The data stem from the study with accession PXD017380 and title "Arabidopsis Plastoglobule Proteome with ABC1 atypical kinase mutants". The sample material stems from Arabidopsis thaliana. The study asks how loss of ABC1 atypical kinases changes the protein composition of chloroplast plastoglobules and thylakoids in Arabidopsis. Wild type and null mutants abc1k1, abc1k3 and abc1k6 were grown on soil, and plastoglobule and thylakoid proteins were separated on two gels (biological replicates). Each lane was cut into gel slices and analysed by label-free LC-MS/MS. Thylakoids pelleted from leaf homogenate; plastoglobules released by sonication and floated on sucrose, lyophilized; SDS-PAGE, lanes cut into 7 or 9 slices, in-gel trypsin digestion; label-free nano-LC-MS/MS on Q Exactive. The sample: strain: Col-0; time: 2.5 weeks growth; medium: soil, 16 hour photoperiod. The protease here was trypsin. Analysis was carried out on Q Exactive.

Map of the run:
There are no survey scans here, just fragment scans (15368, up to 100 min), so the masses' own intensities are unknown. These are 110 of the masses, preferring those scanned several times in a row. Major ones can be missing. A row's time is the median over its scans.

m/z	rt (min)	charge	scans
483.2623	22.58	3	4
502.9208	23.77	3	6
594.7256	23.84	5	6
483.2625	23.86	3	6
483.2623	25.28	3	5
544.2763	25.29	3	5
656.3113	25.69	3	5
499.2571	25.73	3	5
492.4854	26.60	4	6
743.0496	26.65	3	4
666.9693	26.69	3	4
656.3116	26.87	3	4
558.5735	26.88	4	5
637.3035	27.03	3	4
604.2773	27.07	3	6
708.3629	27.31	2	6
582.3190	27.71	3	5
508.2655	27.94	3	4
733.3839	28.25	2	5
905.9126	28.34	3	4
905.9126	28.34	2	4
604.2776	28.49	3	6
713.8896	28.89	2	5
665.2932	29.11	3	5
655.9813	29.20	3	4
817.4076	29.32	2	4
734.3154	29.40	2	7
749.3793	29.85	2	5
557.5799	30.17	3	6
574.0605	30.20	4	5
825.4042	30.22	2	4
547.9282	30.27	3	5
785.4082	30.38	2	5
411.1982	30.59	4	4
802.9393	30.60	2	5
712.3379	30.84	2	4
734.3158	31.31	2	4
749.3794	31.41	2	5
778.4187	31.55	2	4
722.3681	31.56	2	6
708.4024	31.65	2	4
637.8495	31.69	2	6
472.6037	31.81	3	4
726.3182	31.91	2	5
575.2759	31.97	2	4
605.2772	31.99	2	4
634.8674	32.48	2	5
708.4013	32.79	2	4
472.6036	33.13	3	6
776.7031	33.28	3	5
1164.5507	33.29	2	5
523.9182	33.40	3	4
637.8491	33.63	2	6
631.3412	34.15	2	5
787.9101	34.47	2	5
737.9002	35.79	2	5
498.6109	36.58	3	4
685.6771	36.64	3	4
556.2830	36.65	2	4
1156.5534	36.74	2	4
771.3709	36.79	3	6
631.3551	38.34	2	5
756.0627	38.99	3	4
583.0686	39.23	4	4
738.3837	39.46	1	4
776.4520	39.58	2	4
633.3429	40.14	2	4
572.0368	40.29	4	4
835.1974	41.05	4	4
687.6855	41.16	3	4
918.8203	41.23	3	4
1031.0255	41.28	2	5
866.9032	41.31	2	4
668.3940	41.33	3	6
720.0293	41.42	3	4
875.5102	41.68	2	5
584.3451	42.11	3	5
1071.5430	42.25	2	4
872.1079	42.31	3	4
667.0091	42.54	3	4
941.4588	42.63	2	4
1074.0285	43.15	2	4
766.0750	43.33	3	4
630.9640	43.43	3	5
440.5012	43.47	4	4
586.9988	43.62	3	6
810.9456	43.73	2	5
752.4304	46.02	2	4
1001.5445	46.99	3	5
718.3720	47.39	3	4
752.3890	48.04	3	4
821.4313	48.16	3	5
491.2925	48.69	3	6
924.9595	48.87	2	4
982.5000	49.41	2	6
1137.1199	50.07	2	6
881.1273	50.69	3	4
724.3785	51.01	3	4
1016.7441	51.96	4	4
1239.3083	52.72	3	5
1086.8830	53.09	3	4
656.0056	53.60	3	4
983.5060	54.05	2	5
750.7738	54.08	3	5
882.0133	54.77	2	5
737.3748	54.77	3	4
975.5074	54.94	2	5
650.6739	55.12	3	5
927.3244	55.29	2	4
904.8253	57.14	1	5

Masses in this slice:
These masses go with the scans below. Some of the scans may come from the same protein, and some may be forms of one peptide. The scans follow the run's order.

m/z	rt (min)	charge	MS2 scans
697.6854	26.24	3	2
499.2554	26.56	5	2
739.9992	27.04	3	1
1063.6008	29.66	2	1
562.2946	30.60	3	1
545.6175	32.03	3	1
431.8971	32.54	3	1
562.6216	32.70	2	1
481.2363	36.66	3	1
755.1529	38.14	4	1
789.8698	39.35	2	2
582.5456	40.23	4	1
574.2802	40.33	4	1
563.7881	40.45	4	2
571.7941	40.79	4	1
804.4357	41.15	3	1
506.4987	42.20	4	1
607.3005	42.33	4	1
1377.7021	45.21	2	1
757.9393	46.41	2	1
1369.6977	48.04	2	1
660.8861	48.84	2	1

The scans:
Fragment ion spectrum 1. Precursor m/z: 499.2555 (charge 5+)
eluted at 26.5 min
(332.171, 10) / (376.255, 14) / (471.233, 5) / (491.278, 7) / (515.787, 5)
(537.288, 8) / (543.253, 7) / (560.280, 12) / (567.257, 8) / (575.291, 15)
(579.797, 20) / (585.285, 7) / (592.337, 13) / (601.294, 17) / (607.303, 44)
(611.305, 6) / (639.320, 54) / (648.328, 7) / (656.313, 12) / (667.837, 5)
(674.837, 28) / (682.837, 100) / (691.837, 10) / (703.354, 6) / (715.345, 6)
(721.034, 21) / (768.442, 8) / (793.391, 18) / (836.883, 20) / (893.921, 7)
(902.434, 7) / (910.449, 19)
Fragment annotation:
376.26  y3 +TKK
491.28  y4 +D
592.34  y5 +T
611.31  y10^2
667.84  y11^2 +L
793.39  y14^2 +GGH
910.45  y16^2 +PH
607.30  y16^3
721.03  y19^3 +LDL
560.28  b5
579.80  b11^2
703.35  y6-17
Possible peptides:
1. IM[+15.9949]ALDLPHGGHLSH[+57.0215]GYQTDTKK (prob. 35%)
2. another sequence or form (prob. 65%)
From: Serine hydroxymethyltransferase 1, mitochondrial (SHM1, Q9SZJ5) (or a close relative), if the peptide is right

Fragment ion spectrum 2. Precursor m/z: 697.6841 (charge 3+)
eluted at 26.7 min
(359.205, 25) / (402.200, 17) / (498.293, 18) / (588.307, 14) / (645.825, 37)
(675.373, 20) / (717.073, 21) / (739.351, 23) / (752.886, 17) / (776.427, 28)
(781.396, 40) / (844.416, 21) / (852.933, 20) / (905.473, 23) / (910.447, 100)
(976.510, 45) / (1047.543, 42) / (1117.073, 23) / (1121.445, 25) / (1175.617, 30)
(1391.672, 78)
Fragment annotation:
359.21  y3 +PSR
776.43  y7
905.47  y8 +E
976.51  y9 +A
1047.54  y10 +A
588.31  y12^2 +GA
645.83  y13^2 +N[+0.9840]
1391.67  y14 +T
752.89  y15^2 +I
781.40  y16^2 +G
910.45  y19^2 +NGS
844.42  y18-18^2
Possible peptides:
1. ASINGSGITN[+0.9840]GAAAETTSKPSR (prob. 98%)
From: Fructokinase-like 1, chloroplastic (FLN1, Q9M394)

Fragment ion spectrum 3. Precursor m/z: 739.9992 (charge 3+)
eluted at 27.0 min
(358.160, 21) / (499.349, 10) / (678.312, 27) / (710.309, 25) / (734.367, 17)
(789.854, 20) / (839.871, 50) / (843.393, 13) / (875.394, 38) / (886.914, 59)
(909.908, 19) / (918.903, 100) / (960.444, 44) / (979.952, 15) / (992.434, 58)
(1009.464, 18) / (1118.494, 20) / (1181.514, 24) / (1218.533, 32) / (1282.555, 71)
Fragment annotation: no assignments
Possible peptides: unknown

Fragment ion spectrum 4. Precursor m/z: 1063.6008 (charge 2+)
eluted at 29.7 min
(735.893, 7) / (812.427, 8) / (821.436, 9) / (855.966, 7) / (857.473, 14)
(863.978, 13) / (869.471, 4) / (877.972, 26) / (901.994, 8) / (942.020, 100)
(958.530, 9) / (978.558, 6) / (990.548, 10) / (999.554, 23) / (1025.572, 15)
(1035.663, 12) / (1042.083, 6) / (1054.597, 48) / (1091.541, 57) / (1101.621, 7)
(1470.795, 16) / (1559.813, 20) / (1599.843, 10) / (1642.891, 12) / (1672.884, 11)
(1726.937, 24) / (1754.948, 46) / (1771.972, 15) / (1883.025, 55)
Fragment annotation: no assignments
Possible peptides: none found

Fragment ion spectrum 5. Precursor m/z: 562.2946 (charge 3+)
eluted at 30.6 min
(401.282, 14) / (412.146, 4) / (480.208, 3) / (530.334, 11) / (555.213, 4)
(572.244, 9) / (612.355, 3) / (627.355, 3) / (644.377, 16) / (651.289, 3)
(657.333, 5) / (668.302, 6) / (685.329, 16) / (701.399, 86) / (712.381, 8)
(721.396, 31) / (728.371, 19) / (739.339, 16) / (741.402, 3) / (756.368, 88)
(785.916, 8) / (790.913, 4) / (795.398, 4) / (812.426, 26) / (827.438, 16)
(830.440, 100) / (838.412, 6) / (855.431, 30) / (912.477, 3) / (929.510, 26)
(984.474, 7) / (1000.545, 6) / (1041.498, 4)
Fragment annotation:
530.33  y4
644.38  y5 +N
701.40  y6 +G
830.44  y7 +E
929.51  y8 +V
1000.55  y9 +A
721.40  y13^2
785.92  y14^2 +E
572.24  b5
685.33  b6 +L
756.37  b7 +A
855.43  b8 +V
984.47  b9 +E
1041.50  b10 +G
627.36  y5-17
812.43  y7-18
912.48  y8-17
712.38  y13-18^2
555.21  b5-17
668.30  b6-17
739.34  b7-17
838.41  b8-17
657.33  a6
728.37  a7
827.44  a8
Possible peptides:
1. NEGRDLAVEGNEIIR (prob. 99%)
From: Ribulose bisphosphate carboxylase large chain (rbcL, O03042)

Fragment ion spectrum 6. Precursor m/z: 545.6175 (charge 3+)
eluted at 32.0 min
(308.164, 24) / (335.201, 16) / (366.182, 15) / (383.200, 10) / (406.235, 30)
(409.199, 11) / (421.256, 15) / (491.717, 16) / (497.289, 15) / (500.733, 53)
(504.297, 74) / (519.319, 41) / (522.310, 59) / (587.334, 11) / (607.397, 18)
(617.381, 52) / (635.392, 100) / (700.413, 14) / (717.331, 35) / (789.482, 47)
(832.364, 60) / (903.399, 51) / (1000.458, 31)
Fragment annotation:
383.20  y3 +QVH
717.33  y6 +GNY
832.36  y7 +D
903.40  y8 +A
1000.46  y9 +P
500.73  y9^2
421.26  b4
522.31  b5 +T
635.39  b6 +I
366.18  y3-17
491.72  y9-18^2
504.30  b5-18
617.38  b6-18
607.40  a6
Possible peptides:
1. IHGLTIPADGNYQVH (prob. 99%)
From: Aldehyde dehydrogenase family 2 member B4, mitochondrial (ALDH2B4, Q9SU63)

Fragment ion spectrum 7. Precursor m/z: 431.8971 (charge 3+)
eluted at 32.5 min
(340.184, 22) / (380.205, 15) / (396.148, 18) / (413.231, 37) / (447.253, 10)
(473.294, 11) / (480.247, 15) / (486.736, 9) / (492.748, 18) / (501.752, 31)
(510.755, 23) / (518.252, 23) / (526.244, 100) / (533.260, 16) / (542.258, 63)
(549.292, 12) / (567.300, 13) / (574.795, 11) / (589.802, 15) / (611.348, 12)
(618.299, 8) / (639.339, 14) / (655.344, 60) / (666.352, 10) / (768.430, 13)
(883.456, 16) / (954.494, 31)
Fragment annotation:
542.26  y4
655.34  y5 +I
768.43  y6 +I
883.46  y7 +D
954.49  y8 +A
340.18  b3 +PEI
639.34  b6 +ADI
589.80  y10-18^2
Possible peptides:
1. PEIADIIEHEK (prob. 99%)
From: Serine hydroxymethyltransferase 1, mitochondrial (SHM1, Q9SZJ5)

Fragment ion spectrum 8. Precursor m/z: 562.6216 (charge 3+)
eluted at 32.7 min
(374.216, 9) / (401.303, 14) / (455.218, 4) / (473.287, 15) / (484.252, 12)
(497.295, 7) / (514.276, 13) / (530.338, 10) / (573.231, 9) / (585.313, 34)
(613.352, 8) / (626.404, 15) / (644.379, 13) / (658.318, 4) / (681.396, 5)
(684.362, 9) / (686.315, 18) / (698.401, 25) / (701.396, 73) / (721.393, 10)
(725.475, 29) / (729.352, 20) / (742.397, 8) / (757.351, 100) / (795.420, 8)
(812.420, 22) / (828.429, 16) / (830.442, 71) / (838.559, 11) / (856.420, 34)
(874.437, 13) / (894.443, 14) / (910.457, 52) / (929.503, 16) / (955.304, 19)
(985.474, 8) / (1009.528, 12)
Compared with scan 5, the neutral mass is about 0.98 Da heavier. The peaks in common include that scan's y4, y5, y6, y7, y8 and y13^2. Moved by the same mass: that scan's b5 to 573.23, b6 to 686.32, b7 to 757.35, b8 to 856.42, b9 to 985.47.
Fragment annotation:
530.34  y4
644.38  y5 +N
701.40  y6 +G
830.44  y7 +E
929.50  y8 +V
721.39  y13^2
573.23  b5
686.32  b6 +L
757.35  b7 +A
856.42  b8 +V
985.47  b9 +E
684.36  y6-17
812.42  y7-18
658.32  a6
729.35  a7
828.43  a8
Possible peptides:
1. N[+0.9840]EGRDLAVEGNEIIR (prob. 95%)
From: Ribulose bisphosphate carboxylase large chain (rbcL, O03042)

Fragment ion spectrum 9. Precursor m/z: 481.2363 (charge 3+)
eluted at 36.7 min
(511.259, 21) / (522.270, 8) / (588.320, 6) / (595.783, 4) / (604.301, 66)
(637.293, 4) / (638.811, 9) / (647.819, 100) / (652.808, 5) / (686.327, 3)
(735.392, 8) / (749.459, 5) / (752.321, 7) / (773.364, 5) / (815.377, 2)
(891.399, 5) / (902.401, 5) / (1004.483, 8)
Fragment annotation:
522.27  y4
637.29  y5 +D
752.32  y6 +D
511.26  y8^2 +LR
604.30  y9^2 +W
647.82  y10^2 +S
891.40  y7-17
1004.48  y8-17
595.78  y9-17^2
638.81  y10-18^2
902.40  b7-18
Possible peptides:
1. FSWLRDDEFAR (prob. 99%)
From: Lipoxygenase 2, chloroplastic (LOX2, P38418)

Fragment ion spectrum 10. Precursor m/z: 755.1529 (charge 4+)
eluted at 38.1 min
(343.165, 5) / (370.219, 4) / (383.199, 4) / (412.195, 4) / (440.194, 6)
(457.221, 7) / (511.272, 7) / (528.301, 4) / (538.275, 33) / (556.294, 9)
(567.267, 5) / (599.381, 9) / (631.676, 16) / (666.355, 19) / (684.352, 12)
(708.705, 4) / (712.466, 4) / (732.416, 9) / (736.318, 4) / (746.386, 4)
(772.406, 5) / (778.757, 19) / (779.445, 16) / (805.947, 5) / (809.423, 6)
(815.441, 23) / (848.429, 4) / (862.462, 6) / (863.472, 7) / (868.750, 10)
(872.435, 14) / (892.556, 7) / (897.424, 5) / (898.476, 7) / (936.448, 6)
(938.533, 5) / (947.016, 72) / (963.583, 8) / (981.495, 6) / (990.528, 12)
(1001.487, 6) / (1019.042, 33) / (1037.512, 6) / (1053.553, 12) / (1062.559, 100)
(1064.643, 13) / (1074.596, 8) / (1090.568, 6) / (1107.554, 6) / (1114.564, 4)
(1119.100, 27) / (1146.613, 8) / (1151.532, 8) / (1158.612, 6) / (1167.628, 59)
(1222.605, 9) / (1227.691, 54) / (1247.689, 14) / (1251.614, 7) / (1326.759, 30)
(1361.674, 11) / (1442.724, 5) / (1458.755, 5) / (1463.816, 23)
Fragment annotation:
538.28  y4
779.45  y6 +LK
963.58  y8 +AL
1227.69  y10 +YT
1326.76  y11 +V
1463.82  y12 +H
732.42  y12^2
805.95  y13^2 +F
898.48  y15^2 +AN
947.02  y16^2 +P
631.68  y16^3
990.53  y17^2 +S
1019.04  y18^2 +G
1062.56  y19^2 +S
708.71  y19^3
1119.10  y20^2 +L
1167.63  y21^2 +P
778.76  y21^3
457.22  b4
556.29  b5 +V
684.35  b6 +Q
1222.61  b12
1053.55  y19-18^2
1158.61  y21-18^2
440.19  b4-17
1107.55  b11-18
567.27  internal PANFH
Possible peptides:
1. WGVNVQPLSGSPANFHVYTALLKPHER (prob. 99%)
From: Serine hydroxymethyltransferase 1, mitochondrial (SHM1, Q9SZJ5)

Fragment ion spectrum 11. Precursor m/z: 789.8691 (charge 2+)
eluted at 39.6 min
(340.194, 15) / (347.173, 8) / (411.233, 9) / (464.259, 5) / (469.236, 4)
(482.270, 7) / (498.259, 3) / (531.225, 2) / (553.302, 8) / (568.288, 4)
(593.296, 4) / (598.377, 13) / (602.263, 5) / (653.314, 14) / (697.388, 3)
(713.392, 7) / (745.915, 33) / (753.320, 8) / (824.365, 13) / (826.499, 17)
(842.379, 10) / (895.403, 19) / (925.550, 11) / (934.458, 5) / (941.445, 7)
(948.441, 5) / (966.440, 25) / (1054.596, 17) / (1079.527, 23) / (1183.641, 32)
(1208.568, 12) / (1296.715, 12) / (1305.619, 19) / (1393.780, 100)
Fragment annotation:
593.30  y4
753.32  y5 +C[+57.0215]
824.37  y6 +A
895.40  y7 +A
966.44  y8 +A
1079.53  y9 +L
1208.57  y10 +E
1305.62  y11 +P
653.31  y11^2
347.17  y2-18
553.30  internal PELAAA
Possible peptides:
1. WSPELAAAC[+57.0215]EVW[+31.9898]K (prob. 90%)
From: Ribulose bisphosphate carboxylase large chain (rbcL, O03042)

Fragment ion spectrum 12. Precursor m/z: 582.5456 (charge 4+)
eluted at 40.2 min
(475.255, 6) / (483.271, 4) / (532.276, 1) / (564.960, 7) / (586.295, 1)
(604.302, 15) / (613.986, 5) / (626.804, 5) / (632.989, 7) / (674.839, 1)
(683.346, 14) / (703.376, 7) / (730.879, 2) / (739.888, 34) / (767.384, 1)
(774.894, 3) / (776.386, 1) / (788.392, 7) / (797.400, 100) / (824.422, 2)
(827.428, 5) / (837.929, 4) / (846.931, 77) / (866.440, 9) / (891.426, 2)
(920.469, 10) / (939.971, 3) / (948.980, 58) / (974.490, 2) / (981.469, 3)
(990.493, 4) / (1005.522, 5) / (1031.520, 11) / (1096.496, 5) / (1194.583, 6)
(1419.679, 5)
Fragment annotation:
604.30  y4
703.38  y5 +V
866.44  y6 +Y
981.47  y7 +D
1096.50  y8 +D
626.80  y9^2 +R
683.35  y10^2 +L
739.89  y11^2 +L
797.40  y12^2 +D
846.93  y13^2 +V
564.96  y13^3
920.47  y14^2 +F
613.99  y14^3
948.98  y15^2 +G
632.99  y15^3
1005.52  y16^2 +L
586.30  y4-18
674.84  y10-17^2
730.88  y11-18^2
788.39  y12-18^2
837.93  y13-18^2
939.97  y15-18^2
776.39  prec^3
475.26  internal FVDL
Possible peptides:
1. ESTLGFVDLLRDDYVEK[+57.0215]DR (prob. 65%)
2. ESTLGFVDLLRDDYVEKD[+57.0215]R (prob. 5%)
3. another sequence or form (prob. 30%)
From: Ribulose bisphosphate carboxylase large chain (rbcL, O03042), if the peptide is right

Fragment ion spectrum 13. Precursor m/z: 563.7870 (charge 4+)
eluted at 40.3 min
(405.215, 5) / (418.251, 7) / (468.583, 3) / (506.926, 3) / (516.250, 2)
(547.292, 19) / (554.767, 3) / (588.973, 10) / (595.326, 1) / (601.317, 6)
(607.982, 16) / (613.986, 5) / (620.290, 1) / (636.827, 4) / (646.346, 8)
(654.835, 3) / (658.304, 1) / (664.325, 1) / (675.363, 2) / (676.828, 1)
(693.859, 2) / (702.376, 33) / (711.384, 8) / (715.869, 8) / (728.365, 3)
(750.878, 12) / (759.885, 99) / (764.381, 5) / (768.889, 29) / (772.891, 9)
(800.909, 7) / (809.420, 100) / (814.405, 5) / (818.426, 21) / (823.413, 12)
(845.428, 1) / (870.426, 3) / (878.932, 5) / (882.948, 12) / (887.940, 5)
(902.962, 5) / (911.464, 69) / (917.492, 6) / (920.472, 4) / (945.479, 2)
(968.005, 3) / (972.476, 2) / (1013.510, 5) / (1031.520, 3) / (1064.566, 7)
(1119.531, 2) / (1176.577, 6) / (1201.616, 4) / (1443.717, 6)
Fragment annotation:
547.29  y4
646.35  y5 +V
809.42  y6 +Y
405.22  y6^2
654.84  y10^2
711.38  y11^2 +L
759.89  y12^2 +D[-18.0106]
506.93  y12^3
882.95  y14^2 +FV
588.97  y14^3
911.46  y15^2 +G
607.98  y15^3
968.01  y16^2 +L
1443.72  b13
702.38  y11-18^2
750.88  y12-18^2
800.91  y13-17^2
902.96  y15-17^2
Possible peptides:
1. ESTLGFVD[-18.0106]LLRDDYVEKDR (prob. 40%)
2. ESTLGFVDLLRD[-18.0106]DYVEKDR (prob. 10%)
3. ESTLGFVDLLRDD[-18.0106]YVEKDR (prob. 10%)
4. another sequence or form (prob. 40%)
From: Ribulose bisphosphate carboxylase large chain (rbcL, O03042), if the peptide is right

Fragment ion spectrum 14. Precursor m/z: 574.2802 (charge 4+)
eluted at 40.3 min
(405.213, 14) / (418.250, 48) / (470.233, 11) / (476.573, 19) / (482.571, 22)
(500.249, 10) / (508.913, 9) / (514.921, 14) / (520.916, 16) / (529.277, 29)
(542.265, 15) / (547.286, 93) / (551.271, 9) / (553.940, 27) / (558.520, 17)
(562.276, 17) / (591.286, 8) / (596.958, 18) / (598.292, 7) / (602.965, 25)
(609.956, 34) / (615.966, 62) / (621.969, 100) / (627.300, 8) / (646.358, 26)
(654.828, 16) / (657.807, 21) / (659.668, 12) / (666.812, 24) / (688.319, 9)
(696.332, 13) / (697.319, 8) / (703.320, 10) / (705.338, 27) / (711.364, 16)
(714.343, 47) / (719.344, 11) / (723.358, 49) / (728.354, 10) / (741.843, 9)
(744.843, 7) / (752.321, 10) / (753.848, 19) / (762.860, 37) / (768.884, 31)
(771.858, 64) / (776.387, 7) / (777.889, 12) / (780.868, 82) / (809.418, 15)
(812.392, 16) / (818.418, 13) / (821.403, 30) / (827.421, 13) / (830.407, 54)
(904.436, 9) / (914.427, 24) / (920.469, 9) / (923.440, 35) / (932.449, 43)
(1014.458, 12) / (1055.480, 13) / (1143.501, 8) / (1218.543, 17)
Fragment annotation:
418.25  y3 +KDR
547.29  y4 +E
646.36  y5 +V
809.42  y6 +Y
405.21  y6^2
666.81  y10^2
723.36  y11^2 +L
482.57  y11^3
780.87  y12^2 +D
520.92  y12^3
830.41  y13^2 +V
553.94  y13^3
602.97  y14^3 +F
932.45  y15^2 +G
621.97  y15^3
659.67  y16^3 +L
529.28  y4-18
657.81  y10-18^2
714.34  y11-18^2
771.86  y12-18^2
821.40  y13-18^2
923.44  y15-18^2
470.23  b5-18
Possible peptides:
1. ESTLGFVDLLRDDYVEKDR and an aluminium ion in place of three protons (+23.958 Da), position not fixed by the fragments (prob. 90%)
From: Ribulose bisphosphate carboxylase large chain (rbcL, O03042)

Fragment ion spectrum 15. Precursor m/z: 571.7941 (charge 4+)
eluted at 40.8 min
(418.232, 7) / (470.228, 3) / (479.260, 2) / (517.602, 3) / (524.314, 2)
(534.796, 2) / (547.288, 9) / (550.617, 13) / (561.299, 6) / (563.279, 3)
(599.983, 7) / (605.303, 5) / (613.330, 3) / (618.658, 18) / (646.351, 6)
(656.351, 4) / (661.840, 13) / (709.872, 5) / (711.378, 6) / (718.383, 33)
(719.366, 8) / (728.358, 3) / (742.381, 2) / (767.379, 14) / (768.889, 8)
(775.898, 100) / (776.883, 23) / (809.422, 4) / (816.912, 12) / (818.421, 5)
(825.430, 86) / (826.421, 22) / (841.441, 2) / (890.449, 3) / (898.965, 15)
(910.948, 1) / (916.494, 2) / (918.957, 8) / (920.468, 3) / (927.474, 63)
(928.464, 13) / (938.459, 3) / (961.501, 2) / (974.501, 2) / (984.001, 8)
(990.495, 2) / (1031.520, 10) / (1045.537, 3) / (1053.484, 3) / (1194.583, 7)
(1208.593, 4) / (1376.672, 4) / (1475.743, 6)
Fragment annotation: no assignments
Possible peptides: no reliable match

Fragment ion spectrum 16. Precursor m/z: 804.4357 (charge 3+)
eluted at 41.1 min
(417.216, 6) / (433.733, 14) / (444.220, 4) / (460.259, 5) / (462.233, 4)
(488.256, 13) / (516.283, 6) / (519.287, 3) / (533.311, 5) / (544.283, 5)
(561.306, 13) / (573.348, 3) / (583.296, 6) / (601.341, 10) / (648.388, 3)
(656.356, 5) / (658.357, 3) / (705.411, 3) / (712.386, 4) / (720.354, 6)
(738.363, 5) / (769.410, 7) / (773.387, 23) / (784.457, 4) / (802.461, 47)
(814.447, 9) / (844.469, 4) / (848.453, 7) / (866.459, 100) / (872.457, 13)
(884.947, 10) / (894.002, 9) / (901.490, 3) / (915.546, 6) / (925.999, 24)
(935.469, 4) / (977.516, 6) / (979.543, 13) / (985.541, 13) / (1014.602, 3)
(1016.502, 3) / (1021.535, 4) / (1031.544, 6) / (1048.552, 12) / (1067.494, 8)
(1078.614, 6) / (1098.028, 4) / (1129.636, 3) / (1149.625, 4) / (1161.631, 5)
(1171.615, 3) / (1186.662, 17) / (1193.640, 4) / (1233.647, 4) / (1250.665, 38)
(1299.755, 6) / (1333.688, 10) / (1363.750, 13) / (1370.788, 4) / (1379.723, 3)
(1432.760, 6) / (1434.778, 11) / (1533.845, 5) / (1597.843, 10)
Fragment annotation:
712.39  y6
769.41  y7 +G
866.46  y8 +P
433.73  y8^2
979.54  y9 +I
1078.61  y10 +V
1193.64  y11 +D
1250.67  y12 +G
1363.75  y13 +I
1434.78  y14 +A
1597.84  y15 +Y
926.00  y18^2 +PGV
462.23  b4
561.31  b5 +V
658.36  b6 +P
814.45  b8 +GV
977.52  b9 +Y
1048.55  b10 +A
1161.63  b11 +I
1333.69  b13 +GD
1432.76  b14 +V
648.39  y6-64
705.41  y7-64
802.46  y8-64
915.55  y9-64
1129.64  y11-64
1186.66  y12-64
1233.65  y12-17
1299.76  y13-64
1370.79  y14-64
1533.85  y15-64
894.00  y18-64^2
444.22  b4-18
544.28  b5-17
533.31  a5
417.22  internal PGVY
488.26  internal PGVYA
583.30  internal PGPM[+15.9949]LA
601.34  internal PGVYAI
Possible peptides:
1. FLSNVPGVYAIGDVIPGPM[+15.9949]LAHK (prob. 99%)
From: Dihydrolipoyl dehydrogenase 1, mitochondrial (LPD1, Q9M5K3)

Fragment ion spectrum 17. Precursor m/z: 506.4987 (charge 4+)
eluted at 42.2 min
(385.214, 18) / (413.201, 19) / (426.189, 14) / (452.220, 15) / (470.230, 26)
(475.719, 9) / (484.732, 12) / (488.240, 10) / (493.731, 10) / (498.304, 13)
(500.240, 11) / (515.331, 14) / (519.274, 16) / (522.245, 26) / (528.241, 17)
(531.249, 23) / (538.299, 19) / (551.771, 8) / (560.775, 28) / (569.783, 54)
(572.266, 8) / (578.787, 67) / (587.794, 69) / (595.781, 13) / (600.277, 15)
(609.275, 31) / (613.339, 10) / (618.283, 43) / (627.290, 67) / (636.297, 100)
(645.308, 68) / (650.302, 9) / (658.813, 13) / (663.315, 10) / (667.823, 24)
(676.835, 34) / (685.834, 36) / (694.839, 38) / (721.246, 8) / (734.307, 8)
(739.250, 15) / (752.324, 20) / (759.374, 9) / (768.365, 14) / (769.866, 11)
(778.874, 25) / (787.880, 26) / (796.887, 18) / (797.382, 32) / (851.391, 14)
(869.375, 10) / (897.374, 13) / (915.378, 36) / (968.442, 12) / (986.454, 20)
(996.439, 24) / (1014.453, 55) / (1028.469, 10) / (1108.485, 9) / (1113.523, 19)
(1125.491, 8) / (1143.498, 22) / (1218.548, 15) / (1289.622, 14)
Fragment annotation:
538.30  y4
519.27  y8^2
1289.62  y10 +D[+23.9581]L
645.31  y10^2
694.84  y11^2 +V
768.37  y12^2 +F
796.89  y13^2 +G
488.24  b5
986.45  b9
685.83  b12^2 +LRD
636.30  y5-17
759.37  y12-18^2
787.88  y13-18^2
413.20  b4-18
470.23  b5-18
968.44  b9-18
676.84  b12-18^2
498.30  internal LLRD
797.38  y13^2 13C
Possible peptides:
1. ESTLGFVDLLRDDYVEK + an aluminium ion in place of three protons (+23.958 Da) (site open) (prob. 40%)
2. another sequence or form (prob. 60%)
From: Ribulose bisphosphate carboxylase large chain (rbcL, O03042), if the peptide is right

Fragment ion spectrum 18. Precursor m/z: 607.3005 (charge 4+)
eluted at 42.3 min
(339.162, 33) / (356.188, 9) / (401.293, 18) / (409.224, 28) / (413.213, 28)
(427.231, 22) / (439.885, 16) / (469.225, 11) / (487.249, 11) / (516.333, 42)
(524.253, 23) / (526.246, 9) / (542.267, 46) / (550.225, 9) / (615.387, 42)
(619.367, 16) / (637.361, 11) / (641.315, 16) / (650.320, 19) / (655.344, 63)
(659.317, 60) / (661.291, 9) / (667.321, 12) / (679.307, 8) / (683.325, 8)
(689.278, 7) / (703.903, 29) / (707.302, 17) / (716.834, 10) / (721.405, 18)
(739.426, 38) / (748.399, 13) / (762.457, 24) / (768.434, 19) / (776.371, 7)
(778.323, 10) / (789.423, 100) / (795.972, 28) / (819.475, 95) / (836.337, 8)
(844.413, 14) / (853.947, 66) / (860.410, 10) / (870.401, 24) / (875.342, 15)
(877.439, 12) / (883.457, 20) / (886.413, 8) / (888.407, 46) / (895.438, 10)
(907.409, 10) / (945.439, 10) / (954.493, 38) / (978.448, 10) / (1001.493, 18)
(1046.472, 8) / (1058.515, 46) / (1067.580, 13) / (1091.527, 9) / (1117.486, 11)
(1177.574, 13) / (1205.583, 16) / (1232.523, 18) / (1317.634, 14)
Compared with scan 7, this peptide measures about 1132.50 Da heavier. Recurring here: that scan's y4, y5, y6, y7 and y8.
Fragment annotation:
413.21  y3 +HEK
542.27  y4 +E
655.34  y5 +I
768.43  y6 +I
883.46  y7 +D
954.49  y8 +A
1067.58  y9 +I
1317.63  y11 +PE[+23.9581]
659.32  y11^2
439.89  y11^3
716.83  y12^2 +D
667.32  y17^3
356.19  b3 +QLN
427.23  b4 +A
637.36  b6 +PL
895.44  b8 +EE
524.25  y4-18
650.32  y11-18^2
886.41  y15-18^2
339.16  b3-17
409.22  b4-18
619.37  b6-18
748.40  b7-18
877.44  b8-18
1091.53  b10-18
683.33  internal PLEEVD
Possible peptides:
1. QLNAPLEEVDPEIADIIEHEK + an aluminium ion in place of three protons (+23.958 Da) (site open) (prob. 90%)
From: Serine hydroxymethyltransferase 1, mitochondrial (SHM1, Q9SZJ5)

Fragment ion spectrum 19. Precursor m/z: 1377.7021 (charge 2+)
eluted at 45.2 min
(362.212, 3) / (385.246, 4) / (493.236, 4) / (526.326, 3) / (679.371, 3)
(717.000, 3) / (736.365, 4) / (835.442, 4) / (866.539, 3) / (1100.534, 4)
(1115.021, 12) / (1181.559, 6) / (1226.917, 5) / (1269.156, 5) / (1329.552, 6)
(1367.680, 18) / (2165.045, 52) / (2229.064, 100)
Fragment annotation:
493.24  y4
736.37  y7 +GSV
835.44  y8 +V
1181.56  y11 +M[+15.9949]QA
1367.68  y13 +SV
2229.06  y21
1115.02  y21^2
526.33  b5
2165.05  y21-64
Possible peptides:
1. GLELIPSENFTSVSVM[+15.9949]QAVGSVMTNK (prob. 60%)
2. another sequence or form (prob. 40%)
From: Serine hydroxymethyltransferase 1, mitochondrial (SHM1, Q9SZJ5), if the peptide is right

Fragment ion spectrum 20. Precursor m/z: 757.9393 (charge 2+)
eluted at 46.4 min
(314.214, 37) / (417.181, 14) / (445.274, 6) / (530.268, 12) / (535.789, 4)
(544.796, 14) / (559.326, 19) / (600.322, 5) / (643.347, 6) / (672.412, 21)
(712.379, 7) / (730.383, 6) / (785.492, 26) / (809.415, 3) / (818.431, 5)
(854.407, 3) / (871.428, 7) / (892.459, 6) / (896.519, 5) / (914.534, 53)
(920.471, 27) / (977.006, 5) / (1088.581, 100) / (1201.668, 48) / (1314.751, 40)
Fragment annotation:
559.33  y5
672.41  y6 +I
1201.67  y11
1314.75  y12 +I
Possible peptides:
1. SLIMLPSTIGNLQK (prob. 80%)
2. SLILMPSTIGNLQK (prob. 10%)
From: ADP-ribosyl cyclase/cyclic ADP-ribose hydrolase (C24_LOCUS18288, A0A5S9XTF4), if the peptide is right

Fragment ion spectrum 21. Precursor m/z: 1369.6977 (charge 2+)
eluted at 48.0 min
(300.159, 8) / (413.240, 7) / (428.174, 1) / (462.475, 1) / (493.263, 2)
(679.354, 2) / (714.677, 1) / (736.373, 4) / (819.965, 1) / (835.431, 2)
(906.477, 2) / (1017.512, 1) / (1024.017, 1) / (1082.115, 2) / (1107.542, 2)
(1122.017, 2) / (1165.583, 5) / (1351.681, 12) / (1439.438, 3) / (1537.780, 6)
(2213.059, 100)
Fragment annotation:
679.35  y6
736.37  y7 +G
835.43  y8 +V
906.48  y9 +A
1165.58  y11 +MQ
1351.68  y13 +SV
1537.78  y15 +SV
2213.06  y21
300.16  b3 +GLE
413.24  b4 +L
1017.51  y10-17
Possible peptides:
1. GLELIPSENFTSVSVMQAVGSVMTNK (prob. 90%)
From: Serine hydroxymethyltransferase 1, mitochondrial (SHM1, Q9SZJ5)

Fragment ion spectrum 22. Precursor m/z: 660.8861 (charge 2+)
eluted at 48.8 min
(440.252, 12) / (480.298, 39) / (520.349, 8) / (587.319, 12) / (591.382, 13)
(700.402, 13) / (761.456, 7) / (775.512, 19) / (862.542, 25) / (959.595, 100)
Fragment annotation:
520.35  y4
591.38  y5 +A
775.51  y7 +AL
862.54  y8 +S
959.60  y9 +P
480.30  y9^2
440.25  internal PSALA
587.32  internal PSALAF
Possible peptides:
1. DFVPSALAFLLK (prob. 90%)
From: Alkaline/neutral invertase A, mitochondrial (INVA, Q9FXA8) (or a close relative)

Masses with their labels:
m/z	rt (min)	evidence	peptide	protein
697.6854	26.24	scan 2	ASINGSGITN[+0.9840]GAAAETTSKPSR	FLN1
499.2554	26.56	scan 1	IM[+15.9949]ALDLPHGGHLSH[+57.0215]GYQTDTKK (only a guess)	SHM1 (or a close relative), if the peptide is right
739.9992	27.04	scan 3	unlabelled	-
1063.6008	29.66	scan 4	unlabelled	-
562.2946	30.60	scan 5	NEGRDLAVEGNEIIR	rbcL
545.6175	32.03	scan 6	IHGLTIPADGNYQVH	ALDH2B4
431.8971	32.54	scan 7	PEIADIIEHEK	SHM1
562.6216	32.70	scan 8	N[+0.9840]EGRDLAVEGNEIIR	rbcL
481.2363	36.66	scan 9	FSWLRDDEFAR	LOX2
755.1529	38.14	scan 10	WGVNVQPLSGSPANFHVYTALLKPHER	SHM1
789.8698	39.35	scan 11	WSPELAAAC[+57.0215]EVW[+31.9898]K	rbcL
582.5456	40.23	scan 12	ESTLGFVDLLRDDYVEK[+57.0215]DR (uncertain)	rbcL, if the peptide is right
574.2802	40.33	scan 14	ESTLGFVDLLRDDYVEKDR + an aluminium ion in place of three protons (+23.958 Da) (site open)	rbcL
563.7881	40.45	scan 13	ESTLGFVD[-18.0106]LLRDDYVEKDR (only a guess)	rbcL, if the peptide is right
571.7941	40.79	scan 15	unlabelled	-
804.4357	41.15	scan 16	FLSNVPGVYAIGDVIPGPM[+15.9949]LAHK	LPD1
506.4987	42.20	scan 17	ESTLGFVDLLRDDYVEK with an aluminium ion in place of three protons (+23.958 Da); the site is not settled (only a guess)	rbcL, if the peptide is right
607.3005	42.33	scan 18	QLNAPLEEVDPEIADIIEHEK, carrying an aluminium ion in place of three protons (+23.958 Da) at an undetermined site	SHM1
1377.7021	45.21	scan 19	GLELIPSENFTSVSVM[+15.9949]QAVGSVMTNK (uncertain)	SHM1, if the peptide is right
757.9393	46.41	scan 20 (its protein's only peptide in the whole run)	SLIMLPSTIGNLQK (uncertain)	ADP-ribosyl cyclase/cyclic ADP-ribose hydrolase (A0A5S9XTF4), if the peptide is right (rests on one peptide)
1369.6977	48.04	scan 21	GLELIPSENFTSVSVMQAVGSVMTNK	SHM1
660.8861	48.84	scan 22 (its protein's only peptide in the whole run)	DFVPSALAFLLK	INVA (or a close relative) (rests on one peptide)

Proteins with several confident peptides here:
- Scans 5, 8, 11 and 14: 3 peptides of Ribulose bisphosphate carboxylase large chain (rbcL, O03042). These scans cover residues 340-358, 432-446 and 451-463 of its 479 residues. Scans 12, 13 and 17 may belong here too.
- Scans 7, 10, 18 and 21: 4 peptides of Serine hydroxymethyltransferase 1, mitochondrial (SHM1, Q9SZJ5). These scans cover residues 50-70, 76-101 and 140-166 of its 517 residues. Scans 1 and 19 may belong here too.